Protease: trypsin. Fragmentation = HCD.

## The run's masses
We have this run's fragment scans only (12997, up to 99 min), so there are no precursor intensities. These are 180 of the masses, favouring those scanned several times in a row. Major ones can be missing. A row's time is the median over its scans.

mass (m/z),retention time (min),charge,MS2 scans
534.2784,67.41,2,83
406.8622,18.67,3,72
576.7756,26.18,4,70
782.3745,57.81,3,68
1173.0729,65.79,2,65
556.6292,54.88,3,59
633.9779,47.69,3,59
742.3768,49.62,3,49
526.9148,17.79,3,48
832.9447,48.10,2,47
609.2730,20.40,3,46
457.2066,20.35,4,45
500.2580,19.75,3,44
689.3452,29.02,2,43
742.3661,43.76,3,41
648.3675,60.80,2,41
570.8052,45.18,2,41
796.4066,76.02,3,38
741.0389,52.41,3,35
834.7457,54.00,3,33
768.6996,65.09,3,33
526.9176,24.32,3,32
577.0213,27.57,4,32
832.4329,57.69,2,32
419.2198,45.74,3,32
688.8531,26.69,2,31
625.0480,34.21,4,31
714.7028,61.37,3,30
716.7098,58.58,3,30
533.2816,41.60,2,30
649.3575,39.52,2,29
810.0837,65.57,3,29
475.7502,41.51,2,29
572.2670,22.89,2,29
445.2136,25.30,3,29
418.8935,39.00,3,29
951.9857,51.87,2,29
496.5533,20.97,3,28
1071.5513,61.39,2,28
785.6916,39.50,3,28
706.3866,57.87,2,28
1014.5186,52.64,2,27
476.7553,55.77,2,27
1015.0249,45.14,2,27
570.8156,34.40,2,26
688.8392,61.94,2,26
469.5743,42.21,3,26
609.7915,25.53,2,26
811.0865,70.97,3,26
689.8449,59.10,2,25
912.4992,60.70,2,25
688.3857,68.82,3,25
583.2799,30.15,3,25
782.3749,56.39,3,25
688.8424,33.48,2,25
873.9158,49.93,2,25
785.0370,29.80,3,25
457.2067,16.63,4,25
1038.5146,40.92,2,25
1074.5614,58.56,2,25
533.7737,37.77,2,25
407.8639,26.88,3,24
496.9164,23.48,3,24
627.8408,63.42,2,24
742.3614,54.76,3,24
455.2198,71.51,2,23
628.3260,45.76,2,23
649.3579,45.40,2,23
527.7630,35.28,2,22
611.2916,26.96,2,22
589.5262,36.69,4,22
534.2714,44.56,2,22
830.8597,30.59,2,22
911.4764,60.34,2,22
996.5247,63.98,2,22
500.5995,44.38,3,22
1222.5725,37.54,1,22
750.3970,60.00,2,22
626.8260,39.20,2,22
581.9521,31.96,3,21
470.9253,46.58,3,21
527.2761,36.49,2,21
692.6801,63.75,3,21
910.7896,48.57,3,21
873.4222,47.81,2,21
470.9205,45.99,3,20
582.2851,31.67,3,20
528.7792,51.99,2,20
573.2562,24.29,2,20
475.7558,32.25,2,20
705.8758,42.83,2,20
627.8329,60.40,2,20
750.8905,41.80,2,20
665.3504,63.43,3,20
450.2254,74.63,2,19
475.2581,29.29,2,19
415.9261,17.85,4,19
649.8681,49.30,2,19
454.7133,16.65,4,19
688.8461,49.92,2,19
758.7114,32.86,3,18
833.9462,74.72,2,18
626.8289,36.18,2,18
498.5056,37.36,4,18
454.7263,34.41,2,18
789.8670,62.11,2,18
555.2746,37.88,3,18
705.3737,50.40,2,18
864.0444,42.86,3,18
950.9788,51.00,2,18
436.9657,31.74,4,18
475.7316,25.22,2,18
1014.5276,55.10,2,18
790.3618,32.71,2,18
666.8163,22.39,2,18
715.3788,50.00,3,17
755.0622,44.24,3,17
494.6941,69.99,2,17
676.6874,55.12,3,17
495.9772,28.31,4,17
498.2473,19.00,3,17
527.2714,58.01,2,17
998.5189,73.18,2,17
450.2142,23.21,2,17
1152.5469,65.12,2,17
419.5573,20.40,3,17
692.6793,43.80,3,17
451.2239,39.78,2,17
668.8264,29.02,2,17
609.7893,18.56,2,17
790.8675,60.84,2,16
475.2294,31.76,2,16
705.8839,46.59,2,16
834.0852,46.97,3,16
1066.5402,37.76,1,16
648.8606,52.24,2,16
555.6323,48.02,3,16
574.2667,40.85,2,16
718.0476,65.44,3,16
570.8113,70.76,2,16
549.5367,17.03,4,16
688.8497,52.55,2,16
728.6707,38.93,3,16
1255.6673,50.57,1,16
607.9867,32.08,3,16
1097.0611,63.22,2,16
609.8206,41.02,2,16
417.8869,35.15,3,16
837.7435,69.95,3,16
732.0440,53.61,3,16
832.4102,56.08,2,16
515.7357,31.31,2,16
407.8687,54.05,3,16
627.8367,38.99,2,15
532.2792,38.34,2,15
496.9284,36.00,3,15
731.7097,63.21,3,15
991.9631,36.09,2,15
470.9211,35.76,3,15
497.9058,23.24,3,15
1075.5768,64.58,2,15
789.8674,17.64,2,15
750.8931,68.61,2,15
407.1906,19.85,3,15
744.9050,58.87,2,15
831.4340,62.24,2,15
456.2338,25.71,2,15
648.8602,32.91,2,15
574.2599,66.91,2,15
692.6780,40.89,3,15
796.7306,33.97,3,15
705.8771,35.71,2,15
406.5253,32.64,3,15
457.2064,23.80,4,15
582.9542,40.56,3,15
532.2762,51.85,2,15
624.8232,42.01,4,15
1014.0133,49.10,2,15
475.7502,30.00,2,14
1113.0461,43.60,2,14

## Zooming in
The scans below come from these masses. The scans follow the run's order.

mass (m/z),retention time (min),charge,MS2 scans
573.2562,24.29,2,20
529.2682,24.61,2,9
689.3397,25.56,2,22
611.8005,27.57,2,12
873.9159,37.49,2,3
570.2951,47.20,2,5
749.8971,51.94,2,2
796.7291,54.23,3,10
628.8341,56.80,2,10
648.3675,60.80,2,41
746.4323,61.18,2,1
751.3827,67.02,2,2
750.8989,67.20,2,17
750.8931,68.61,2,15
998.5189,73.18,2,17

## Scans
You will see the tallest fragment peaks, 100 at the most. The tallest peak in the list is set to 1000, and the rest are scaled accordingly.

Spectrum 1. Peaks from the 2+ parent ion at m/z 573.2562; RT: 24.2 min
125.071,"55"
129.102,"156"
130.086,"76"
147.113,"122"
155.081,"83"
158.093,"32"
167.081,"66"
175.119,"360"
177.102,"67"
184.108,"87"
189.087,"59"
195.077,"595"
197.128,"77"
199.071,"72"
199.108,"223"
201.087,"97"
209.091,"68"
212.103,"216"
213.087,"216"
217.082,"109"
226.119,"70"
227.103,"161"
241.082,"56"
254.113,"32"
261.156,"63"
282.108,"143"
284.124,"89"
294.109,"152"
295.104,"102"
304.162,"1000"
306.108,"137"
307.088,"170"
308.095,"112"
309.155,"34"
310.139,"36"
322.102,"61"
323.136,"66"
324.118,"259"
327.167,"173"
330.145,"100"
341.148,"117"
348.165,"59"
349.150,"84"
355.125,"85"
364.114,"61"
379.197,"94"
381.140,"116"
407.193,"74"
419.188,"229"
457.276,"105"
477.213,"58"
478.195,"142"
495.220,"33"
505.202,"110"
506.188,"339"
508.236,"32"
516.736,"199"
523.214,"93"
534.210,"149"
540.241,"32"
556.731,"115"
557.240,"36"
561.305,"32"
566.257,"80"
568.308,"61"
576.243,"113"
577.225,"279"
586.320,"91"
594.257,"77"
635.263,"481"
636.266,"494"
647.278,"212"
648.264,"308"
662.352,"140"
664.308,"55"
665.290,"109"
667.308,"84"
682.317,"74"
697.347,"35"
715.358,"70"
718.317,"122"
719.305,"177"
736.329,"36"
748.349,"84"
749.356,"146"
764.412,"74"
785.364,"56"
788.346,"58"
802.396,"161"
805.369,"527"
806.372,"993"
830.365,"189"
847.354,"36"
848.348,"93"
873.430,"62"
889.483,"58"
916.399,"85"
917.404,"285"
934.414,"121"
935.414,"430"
Suggested sequence: NPEGLTDDER, probability 99%
Fragment assignments: 175.119 [y1], 304.162 [y2], 419.188 [y3], 534.210 [y4], 635.263 [y5], 748.349 [y6], 805.369 [y7], 934.414 [y8], 212.103 [b2], 341.148 [b3], 158.093 [y1-NH3], 788.346 [y7-NH3], 916.399 [y8-H2O], 195.077 [b2-NH3], 323.136 [b3-H2O], 324.118 [b3-NH3], 381.140 [b4-NH3], 184.108 [a2], 284.124 [internal PEG]

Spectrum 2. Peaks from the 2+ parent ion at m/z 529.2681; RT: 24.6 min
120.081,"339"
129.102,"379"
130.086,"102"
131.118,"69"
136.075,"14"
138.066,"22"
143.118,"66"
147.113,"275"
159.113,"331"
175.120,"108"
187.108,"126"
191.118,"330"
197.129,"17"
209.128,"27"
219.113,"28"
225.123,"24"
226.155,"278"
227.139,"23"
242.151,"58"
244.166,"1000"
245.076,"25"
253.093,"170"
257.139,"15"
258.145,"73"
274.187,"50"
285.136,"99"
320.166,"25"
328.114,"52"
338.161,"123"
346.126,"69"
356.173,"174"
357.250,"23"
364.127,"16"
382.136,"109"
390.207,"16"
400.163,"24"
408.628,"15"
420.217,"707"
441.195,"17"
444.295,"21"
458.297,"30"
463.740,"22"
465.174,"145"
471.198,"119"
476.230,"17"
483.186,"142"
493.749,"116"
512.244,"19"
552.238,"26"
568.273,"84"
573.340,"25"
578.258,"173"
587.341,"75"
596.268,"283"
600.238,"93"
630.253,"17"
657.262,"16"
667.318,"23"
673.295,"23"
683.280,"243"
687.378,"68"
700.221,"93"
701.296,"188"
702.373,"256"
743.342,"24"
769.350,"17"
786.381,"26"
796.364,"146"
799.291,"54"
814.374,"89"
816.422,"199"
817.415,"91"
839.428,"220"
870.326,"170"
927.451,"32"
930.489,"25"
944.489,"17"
Suggested sequence: AFHDETLPK, probability 99%
Fragment assignments: 147.113 [y1], 244.166 [y2], 357.250 [y3], 458.297 [y4], 587.341 [y5], 702.373 [y6], 839.428 [y7], 420.217 [y7^2+], 493.749 [y8^2+], 219.113 [b2], 356.173 [b3], 471.198 [b4], 600.238 [b5], 701.296 [b6], 814.374 [b7], 129.102 [y1-H2O], 130.086 [y1-NH3], 226.155 [y2-H2O], 227.139 [y2-NH3], 338.161 [b3-H2O], 683.280 [b6-H2O], 796.364 [b7-H2O], 191.118 [a2], 673.295 [a6], 786.381 [a7], 245.076 [internal DE], 253.093 [internal HD], 257.139 [internal FH-CO], 285.136 [internal FH], 328.114 [internal DET-H2O], 346.126 [internal DET], 364.127 [internal HDE-H2O], 382.136 [internal HDE], 400.163 [internal FHD], 483.186 [internal HDET], 120.081 [imm. F]

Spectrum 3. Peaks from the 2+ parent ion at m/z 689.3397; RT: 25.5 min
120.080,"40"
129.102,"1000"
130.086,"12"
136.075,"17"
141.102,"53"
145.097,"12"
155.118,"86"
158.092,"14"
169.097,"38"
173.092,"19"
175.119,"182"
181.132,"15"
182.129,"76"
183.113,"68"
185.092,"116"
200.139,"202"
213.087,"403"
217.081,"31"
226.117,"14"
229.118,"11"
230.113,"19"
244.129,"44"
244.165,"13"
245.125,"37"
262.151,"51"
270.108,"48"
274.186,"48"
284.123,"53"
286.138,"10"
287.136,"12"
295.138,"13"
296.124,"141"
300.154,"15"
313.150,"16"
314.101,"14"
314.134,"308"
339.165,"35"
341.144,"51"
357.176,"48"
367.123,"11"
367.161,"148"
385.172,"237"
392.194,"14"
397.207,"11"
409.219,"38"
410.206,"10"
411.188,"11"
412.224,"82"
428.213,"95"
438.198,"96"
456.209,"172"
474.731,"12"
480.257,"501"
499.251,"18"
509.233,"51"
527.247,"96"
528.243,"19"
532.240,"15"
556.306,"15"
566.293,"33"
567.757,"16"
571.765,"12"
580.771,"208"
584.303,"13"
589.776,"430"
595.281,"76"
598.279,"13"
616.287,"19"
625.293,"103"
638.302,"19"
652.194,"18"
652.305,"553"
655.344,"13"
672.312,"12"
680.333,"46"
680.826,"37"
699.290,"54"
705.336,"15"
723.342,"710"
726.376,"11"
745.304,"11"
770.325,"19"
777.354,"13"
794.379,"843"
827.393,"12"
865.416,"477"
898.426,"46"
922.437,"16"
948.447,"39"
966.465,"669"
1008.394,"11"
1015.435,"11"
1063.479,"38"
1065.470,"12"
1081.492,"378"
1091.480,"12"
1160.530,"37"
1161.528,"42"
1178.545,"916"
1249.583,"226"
Suggested sequence: KAPDTAAAGDAFSR, probability 99%
Fragment assignments: 175.119 [y1], 262.151 [y2], 409.219 [y3], 480.257 [y4], 595.281 [y5], 652.305 [y6], 723.342 [y7], 794.379 [y8], 865.416 [y9], 966.465 [y10], 1081.492 [y11], 1178.545 [y12], 589.776 [y12^2+], 1249.583 [y13], 625.293 [y13^2+], 200.139 [b2], 584.303 [b6], 655.344 [b7], 726.376 [b8], 898.426 [b10], 158.092 [y1-NH3], 245.125 [y2-NH3], 392.194 [y3-NH3], 705.336 [y7-H2O], 777.354 [y8-NH3], 948.447 [y10-H2O], 474.731 [y10-H2O^2+], 1063.479 [y11-H2O], 532.240 [y11-H2O^2+], 1160.530 [y12-H2O], 1161.528 [y12-NH3], 580.771 [y12-H2O^2+], 616.287 [y13-H2O^2+], 182.129 [b2-H2O], 183.113 [b2-NH3], 566.293 [b6-H2O], 556.306 [a6], 680.333 [precursor-H2O^2+], 680.826 [precursor-NH3^2+], 141.102 [internal AP-CO], 145.097 [internal TA-CO], 169.097 [internal AP], 173.092 [internal TA], 185.092 [internal PD-CO], 213.087 [internal PD], 217.081 [internal DT], 226.117 [internal TAA-H2O], 244.129 [internal TAA], 284.123 [internal APD], 296.124 [internal PDT-H2O], 314.134 [internal PDT], 385.172 [internal APDT], 456.209 [internal PDTAA], 527.247 [internal PDTAAA], 120.080 [imm. F]

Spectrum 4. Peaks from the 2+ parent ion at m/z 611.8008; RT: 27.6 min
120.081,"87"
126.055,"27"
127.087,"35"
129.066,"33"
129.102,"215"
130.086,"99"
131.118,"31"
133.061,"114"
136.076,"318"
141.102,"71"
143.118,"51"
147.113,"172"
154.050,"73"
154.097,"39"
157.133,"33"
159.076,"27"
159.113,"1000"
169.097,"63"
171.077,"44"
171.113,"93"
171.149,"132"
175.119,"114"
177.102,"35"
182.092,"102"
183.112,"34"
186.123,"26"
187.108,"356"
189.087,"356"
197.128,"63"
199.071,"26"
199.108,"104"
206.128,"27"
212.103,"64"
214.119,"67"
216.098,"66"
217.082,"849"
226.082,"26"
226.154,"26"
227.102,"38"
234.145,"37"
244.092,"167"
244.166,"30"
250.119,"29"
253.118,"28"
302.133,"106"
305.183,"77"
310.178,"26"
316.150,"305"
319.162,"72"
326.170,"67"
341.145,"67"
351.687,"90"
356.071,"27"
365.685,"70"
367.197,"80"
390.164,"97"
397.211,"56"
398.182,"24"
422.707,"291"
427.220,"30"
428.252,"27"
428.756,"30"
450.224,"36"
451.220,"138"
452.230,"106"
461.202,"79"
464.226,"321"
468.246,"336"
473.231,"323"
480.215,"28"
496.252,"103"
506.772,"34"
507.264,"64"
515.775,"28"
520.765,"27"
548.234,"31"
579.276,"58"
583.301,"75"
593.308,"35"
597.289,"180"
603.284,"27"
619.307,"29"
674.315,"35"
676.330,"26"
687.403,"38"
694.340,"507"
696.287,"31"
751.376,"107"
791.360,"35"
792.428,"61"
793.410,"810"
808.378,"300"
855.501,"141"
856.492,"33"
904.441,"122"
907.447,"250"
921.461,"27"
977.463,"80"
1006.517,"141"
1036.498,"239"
Suggested sequence: SEVVNPEYASK, probability 99%
Fragment assignments: 147.113 [y1], 234.145 [y2], 305.183 [y3], 468.246 [y4], 597.289 [y5], 694.340 [y6], 808.378 [y7], 907.447 [y8], 1006.517 [y9], 217.082 [b2], 316.150 [b3], 129.102 [y1-H2O], 130.086 [y1-NH3], 451.220 [y4-NH3], 579.276 [y5-H2O], 676.330 [y6-H2O], 791.360 [y7-NH3], 199.071 [b2-H2O], 397.211 [b4-H2O], 189.087 [a2], 603.284 [precursor-NH3^2+], 341.145 [internal NPE], 390.164 [internal PEY], 461.202 [internal PEYA], 548.234 [internal PEYAS], 136.076 [imm. Y]

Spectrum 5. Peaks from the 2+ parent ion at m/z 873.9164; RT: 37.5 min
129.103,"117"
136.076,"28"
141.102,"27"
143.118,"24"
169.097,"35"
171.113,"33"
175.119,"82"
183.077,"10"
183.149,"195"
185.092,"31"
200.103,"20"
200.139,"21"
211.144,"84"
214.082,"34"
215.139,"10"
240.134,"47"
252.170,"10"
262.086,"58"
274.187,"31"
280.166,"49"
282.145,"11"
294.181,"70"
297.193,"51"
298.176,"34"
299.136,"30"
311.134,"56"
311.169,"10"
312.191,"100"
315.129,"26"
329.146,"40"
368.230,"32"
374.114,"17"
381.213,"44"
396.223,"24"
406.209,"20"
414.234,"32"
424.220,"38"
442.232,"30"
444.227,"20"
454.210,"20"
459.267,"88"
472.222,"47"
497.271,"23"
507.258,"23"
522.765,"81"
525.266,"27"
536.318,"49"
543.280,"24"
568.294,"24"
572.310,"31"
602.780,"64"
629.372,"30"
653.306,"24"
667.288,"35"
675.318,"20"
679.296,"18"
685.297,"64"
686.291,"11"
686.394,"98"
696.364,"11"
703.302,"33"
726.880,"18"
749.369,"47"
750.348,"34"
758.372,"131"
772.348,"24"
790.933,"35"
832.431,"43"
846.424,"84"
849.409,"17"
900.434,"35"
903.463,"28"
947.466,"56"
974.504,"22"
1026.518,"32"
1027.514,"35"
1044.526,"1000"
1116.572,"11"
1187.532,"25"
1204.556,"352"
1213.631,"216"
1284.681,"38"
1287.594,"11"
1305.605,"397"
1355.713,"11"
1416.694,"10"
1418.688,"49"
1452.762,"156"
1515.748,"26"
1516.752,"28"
Suggested sequence: GSSPITC[Carbamidomethyl]PTC[Carbamidomethyl]GGIGQVR, probability 99%
Fragment assignments: 175.119 [y1], 274.187 [y2], 459.267 [y4], 629.372 [y6], 686.394 [y7], 846.424 [y8], 947.466 [y9], 1044.526 [y10], 522.765 [y10^2+], 1204.556 [y11], 602.780 [y11^2+], 1305.605 [y12], 653.306 [y12^2+], 1418.688 [y13], 1515.748 [y14], 758.372 [y14^2+], 329.146 [b4], 442.232 [b5], 543.280 [b6], 703.302 [b7], 1026.518 [y10-H2O], 1187.532 [y11-NH3], 1287.594 [y12-H2O], 749.369 [y14-H2O^2+], 214.082 [b3-H2O], 311.134 [b4-H2O], 424.220 [b5-H2O], 525.266 [b6-H2O], 685.297 [b7-H2O], 414.234 [a5], 143.118 [internal GI-CO], 171.113 [internal GI], 183.149 [internal PI-CO], 185.092 [internal SP], 211.144 [internal PI], 215.139 [internal IT], 262.086 [internal TC[Carbamidomethyl]], 280.166 [internal SPI-H2O], 294.181 [internal PIT-H2O], 298.176 [internal SPI], 312.191 [internal PIT], 472.222 [internal PITC[Carbamidomethyl]], 1027.514 [y10-H2O M+1], 1516.752 [y14 M+1]

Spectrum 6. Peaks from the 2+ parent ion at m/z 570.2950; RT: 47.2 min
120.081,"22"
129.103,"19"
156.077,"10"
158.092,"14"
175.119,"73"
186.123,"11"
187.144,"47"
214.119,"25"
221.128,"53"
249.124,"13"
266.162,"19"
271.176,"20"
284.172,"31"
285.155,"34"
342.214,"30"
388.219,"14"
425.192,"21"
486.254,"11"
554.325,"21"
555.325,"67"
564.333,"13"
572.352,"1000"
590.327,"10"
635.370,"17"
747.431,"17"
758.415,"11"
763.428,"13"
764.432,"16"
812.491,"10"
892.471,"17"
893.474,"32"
Suggested sequence: TFEQAAGFLR, probability 35%
Fragment assignments: 175.119 [y1], 249.124 [b2], 158.092 [y1-NH3], 271.176 [y2-NH3], 221.128 [a2], 120.081 [imm. F]

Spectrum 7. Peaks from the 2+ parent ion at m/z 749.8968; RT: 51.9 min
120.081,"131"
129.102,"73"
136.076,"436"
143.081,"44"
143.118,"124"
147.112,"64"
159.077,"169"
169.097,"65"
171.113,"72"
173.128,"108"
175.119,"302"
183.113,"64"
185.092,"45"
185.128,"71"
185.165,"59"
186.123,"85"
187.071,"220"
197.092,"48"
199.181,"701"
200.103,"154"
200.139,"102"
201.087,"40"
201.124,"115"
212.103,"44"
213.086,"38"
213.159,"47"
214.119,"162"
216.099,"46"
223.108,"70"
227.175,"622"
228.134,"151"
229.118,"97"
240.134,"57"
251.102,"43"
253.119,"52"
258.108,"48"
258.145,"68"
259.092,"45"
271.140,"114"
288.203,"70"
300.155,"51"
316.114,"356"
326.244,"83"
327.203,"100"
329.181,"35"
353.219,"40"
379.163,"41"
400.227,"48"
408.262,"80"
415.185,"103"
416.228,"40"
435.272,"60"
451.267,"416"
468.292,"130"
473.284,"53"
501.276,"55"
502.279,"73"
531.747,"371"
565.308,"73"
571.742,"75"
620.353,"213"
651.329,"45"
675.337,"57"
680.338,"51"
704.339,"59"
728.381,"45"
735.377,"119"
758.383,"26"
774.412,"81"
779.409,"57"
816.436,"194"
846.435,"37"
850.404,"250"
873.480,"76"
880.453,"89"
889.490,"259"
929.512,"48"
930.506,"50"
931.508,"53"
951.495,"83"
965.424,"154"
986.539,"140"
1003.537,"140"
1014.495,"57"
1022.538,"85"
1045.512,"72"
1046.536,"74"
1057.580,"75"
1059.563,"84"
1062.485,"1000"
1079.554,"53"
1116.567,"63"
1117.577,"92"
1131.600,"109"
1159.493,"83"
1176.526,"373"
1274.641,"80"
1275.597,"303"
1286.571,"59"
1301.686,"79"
Suggested sequence: AQALADLLSDTPQR, probability 45%
Fragment assignments: 175.119 [y1], 400.227 [y3], 501.276 [y4], 816.436 [y7], 929.512 [y8], 200.103 [b2], 271.140 [b3]

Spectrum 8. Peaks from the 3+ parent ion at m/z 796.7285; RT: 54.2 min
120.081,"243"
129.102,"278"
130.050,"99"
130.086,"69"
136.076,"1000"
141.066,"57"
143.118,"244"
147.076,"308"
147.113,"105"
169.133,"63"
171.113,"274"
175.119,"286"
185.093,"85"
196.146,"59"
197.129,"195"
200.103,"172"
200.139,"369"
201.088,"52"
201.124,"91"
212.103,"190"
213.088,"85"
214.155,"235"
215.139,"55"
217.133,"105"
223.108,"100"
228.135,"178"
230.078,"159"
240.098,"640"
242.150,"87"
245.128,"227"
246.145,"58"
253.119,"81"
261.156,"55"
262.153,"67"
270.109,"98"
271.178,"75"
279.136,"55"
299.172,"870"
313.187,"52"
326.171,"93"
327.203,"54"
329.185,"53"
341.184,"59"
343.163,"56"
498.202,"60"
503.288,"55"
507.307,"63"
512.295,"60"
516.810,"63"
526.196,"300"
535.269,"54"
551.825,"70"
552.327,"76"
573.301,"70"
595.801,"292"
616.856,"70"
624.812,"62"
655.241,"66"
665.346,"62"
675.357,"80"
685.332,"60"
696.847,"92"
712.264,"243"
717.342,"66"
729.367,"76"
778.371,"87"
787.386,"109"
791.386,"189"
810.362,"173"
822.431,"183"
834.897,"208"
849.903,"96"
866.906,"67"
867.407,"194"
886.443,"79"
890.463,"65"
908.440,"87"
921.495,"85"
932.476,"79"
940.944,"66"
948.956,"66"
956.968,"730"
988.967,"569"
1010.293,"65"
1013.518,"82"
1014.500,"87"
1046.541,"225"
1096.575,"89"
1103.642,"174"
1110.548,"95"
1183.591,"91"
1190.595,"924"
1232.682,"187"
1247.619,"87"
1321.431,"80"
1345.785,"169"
Suggested sequence: VAQLPFIADADHGYGNALNVM[Oxidation]R, probability 50%; else VAQLPFLADADHGYGNALNVM[Oxidation]R, probability 50%
Fragment assignments (top candidate): 175.119 [y1], 535.269 [y4], 890.463 [y8], 1110.548 [y10], 1247.619 [y11], 717.342 [y13^2+], 810.362 [y15^2+], 866.906 [y16^2+], 988.967 [y18^2+], 171.113 [b2], 299.172 [b3], 778.371 [b15^2+], 1046.541 [y10-CH4SO], 1183.591 [y11-CH4SO], 685.332 [y13-CH4SO^2+], 956.968 [y18-CH4SO^2+], 143.118 [a2], 271.178 [a3], 313.187 [internal AQL], 327.203 [internal LNV], 120.081 [imm. F], 136.076 [imm. Y]

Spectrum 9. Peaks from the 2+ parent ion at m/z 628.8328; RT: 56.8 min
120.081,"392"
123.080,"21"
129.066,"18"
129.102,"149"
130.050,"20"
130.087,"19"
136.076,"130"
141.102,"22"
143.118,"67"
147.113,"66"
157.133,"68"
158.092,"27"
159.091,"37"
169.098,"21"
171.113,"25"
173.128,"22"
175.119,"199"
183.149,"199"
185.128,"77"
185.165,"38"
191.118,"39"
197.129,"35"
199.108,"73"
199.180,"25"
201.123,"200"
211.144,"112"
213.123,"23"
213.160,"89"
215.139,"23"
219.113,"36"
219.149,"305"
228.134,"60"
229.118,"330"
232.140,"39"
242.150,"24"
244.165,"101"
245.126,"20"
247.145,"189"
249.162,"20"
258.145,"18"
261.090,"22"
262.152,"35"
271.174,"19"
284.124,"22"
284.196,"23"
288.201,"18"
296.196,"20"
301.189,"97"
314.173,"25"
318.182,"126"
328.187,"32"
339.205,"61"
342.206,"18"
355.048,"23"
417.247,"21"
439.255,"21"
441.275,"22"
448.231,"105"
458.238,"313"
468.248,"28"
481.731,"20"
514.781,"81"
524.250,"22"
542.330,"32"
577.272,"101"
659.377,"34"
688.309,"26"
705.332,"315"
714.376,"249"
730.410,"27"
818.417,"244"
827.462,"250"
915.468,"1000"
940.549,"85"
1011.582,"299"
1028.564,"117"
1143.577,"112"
Suggested sequence: IDLPLQEWSR, probability 90%
Fragment assignments: 175.119 [y1], 262.152 [y2], 448.231 [y3], 577.272 [y4], 705.332 [y5], 818.417 [y6], 915.468 [y7], 458.238 [y7^2+], 514.781 [y8^2+], 1143.577 [y9], 229.118 [b2], 342.206 [b3], 439.255 [b4], 158.092 [y1-NH3], 245.126 [y2-NH3], 688.309 [y5-NH3], 201.123 [a2], 183.149 [internal LP-CO], 211.144 [internal LP], 242.150 [internal LQ], 339.205 [internal PLQ], 468.248 [internal PLQE], 159.091 [imm. W]

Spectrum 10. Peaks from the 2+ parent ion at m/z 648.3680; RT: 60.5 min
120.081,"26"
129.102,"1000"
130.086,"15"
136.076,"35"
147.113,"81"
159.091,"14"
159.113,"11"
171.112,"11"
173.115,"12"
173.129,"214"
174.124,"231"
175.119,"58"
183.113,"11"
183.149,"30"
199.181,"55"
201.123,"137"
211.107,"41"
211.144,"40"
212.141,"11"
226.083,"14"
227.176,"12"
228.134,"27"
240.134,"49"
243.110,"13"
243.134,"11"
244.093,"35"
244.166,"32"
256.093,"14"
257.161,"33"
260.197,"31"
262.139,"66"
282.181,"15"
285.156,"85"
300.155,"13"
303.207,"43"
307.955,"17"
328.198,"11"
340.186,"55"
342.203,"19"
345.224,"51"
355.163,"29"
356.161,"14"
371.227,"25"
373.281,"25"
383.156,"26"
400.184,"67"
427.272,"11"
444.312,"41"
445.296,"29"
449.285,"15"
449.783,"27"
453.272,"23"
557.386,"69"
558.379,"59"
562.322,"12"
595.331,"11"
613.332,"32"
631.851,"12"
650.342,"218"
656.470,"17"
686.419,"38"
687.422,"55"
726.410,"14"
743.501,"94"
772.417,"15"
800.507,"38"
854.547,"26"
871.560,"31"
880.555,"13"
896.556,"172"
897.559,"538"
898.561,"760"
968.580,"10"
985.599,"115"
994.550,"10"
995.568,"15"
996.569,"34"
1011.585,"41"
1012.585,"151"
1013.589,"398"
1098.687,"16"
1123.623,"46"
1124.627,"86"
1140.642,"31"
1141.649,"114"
Suggested sequence: IGNDQGVAPAILK, probability 90%
Fragment assignments: 147.113 [y1], 260.197 [y2], 373.281 [y3], 896.556 [y9], 1011.585 [y10], 171.112 [b2], 285.156 [b3], 400.184 [b4], 129.102 [y1-H2O], 130.086 [y1-NH3], 994.550 [y10-NH3], 383.156 [b4-NH3], 257.161 [a3]

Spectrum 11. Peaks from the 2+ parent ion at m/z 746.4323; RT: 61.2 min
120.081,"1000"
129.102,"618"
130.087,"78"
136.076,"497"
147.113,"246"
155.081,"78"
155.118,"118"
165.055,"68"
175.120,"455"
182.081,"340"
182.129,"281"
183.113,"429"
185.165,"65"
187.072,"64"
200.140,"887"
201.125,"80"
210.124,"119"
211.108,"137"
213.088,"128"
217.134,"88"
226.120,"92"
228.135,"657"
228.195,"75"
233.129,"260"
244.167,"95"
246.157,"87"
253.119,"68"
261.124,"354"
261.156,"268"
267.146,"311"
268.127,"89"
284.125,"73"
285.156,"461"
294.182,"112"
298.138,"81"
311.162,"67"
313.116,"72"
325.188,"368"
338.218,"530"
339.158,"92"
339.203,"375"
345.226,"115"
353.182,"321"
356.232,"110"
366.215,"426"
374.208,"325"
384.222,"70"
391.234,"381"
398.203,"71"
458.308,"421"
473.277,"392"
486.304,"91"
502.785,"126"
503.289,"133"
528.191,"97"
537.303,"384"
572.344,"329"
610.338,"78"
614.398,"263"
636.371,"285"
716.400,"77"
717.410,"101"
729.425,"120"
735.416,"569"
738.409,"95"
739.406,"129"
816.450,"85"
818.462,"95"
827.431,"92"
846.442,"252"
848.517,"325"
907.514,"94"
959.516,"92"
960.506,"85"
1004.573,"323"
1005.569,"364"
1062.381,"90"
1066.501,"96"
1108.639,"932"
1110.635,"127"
Suggested sequence: QVGVPYIVVYLNK, probability 98%
Fragment assignments: 147.113 [y1], 261.156 [y2], 537.303 [y4], 636.371 [y5], 848.517 [y7], 1108.639 [y9], 228.135 [b2], 285.156 [b3], 384.222 [b4], 129.102 [y1-H2O], 130.087 [y1-NH3], 356.232 [y3-H2O], 210.124 [b2-H2O], 211.108 [b2-NH3], 267.146 [b3-H2O], 268.127 [b3-NH3], 366.215 [b4-H2O], 200.140 [a2], 374.208 [internal PYI], 473.277 [internal VPYI], 572.344 [internal PYIVV], 136.076 [imm. Y]

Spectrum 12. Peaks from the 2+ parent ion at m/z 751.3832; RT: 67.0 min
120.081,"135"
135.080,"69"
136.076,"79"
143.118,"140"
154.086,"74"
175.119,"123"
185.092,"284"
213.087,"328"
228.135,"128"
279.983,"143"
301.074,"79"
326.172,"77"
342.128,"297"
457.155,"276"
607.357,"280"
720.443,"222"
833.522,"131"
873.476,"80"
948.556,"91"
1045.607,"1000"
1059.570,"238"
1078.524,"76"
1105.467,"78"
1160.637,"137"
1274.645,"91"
Suggested sequence: DPEDPDLIFTALR, probability 90%
Fragment assignments: 175.119 [y1], 607.357 [y5], 720.443 [y6], 833.522 [y7], 948.556 [y8], 1045.607 [y9], 1160.637 [y10], 213.087 [b2], 342.128 [b3], 457.155 [b4], 185.092 [a2], 326.172 [internal PDL], 120.081 [imm. F]

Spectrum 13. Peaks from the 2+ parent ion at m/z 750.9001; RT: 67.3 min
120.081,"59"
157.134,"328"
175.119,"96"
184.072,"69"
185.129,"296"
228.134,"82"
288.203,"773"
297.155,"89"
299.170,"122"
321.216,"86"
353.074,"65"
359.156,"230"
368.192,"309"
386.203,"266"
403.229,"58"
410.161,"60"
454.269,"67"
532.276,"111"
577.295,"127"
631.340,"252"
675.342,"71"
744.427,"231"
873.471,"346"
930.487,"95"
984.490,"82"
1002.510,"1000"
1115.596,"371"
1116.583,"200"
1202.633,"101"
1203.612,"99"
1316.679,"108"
Suggested sequence: ALNSIEELVEDIR, probability 99%
Fragment assignments: 175.119 [y1], 288.203 [y2], 403.229 [y3], 532.276 [y4], 631.340 [y5], 744.427 [y6], 873.471 [y7], 1002.510 [y8], 1115.596 [y9], 1202.633 [y10], 1316.679 [y11], 185.129 [b2], 299.170 [b3], 386.203 [b4], 984.490 [y8-H2O], 368.192 [b4-H2O], 157.134 [a2], 228.134 [internal LN]

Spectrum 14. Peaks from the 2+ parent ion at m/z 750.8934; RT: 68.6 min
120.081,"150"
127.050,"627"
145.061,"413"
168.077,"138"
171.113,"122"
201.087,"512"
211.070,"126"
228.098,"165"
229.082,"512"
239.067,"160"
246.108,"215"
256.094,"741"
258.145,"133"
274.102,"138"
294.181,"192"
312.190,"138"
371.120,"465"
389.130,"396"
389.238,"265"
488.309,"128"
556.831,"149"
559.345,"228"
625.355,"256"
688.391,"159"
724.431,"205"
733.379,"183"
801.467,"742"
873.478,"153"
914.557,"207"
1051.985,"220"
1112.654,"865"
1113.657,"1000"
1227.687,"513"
Suggested sequence: unknown

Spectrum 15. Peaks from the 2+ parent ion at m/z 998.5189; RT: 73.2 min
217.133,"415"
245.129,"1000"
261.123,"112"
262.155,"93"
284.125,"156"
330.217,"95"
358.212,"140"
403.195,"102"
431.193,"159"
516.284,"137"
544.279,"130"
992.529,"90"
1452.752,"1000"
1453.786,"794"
Suggested sequence: GEPFIPYTVEDVEFIIK, probability 90%
Fragment assignments: 992.529 [y8], 1452.752 [y12], 284.125 [b3], 431.193 [b4], 544.279 [b5], 516.284 [a5], 358.212 [internal PFI]

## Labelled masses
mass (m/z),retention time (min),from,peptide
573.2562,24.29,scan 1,NPEGLTDDER
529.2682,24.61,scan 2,AFHDETLPK
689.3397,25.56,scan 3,KAPDTAAAGDAFSR
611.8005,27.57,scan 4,SEVVNPEYASK
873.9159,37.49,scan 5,GSSPITC[Carbamidomethyl]PTC[Carbamidomethyl]GGIGQVR
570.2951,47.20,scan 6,TFEQAAGFLR (only a guess)
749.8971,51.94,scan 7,AQALADLLSDTPQR (only a guess)
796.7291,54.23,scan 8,VAQLPFIADADHGYGNALNVM[Oxidation]R (I or L uncertain)
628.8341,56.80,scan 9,IDLPLQEWSR
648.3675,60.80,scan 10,IGNDQGVAPAILK
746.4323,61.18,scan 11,QVGVPYIVVYLNK
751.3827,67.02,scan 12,DPEDPDLIFTALR
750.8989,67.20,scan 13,ALNSIEELVEDIR
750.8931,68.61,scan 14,unassigned
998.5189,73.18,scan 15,GEPFIPYTVEDVEFIIK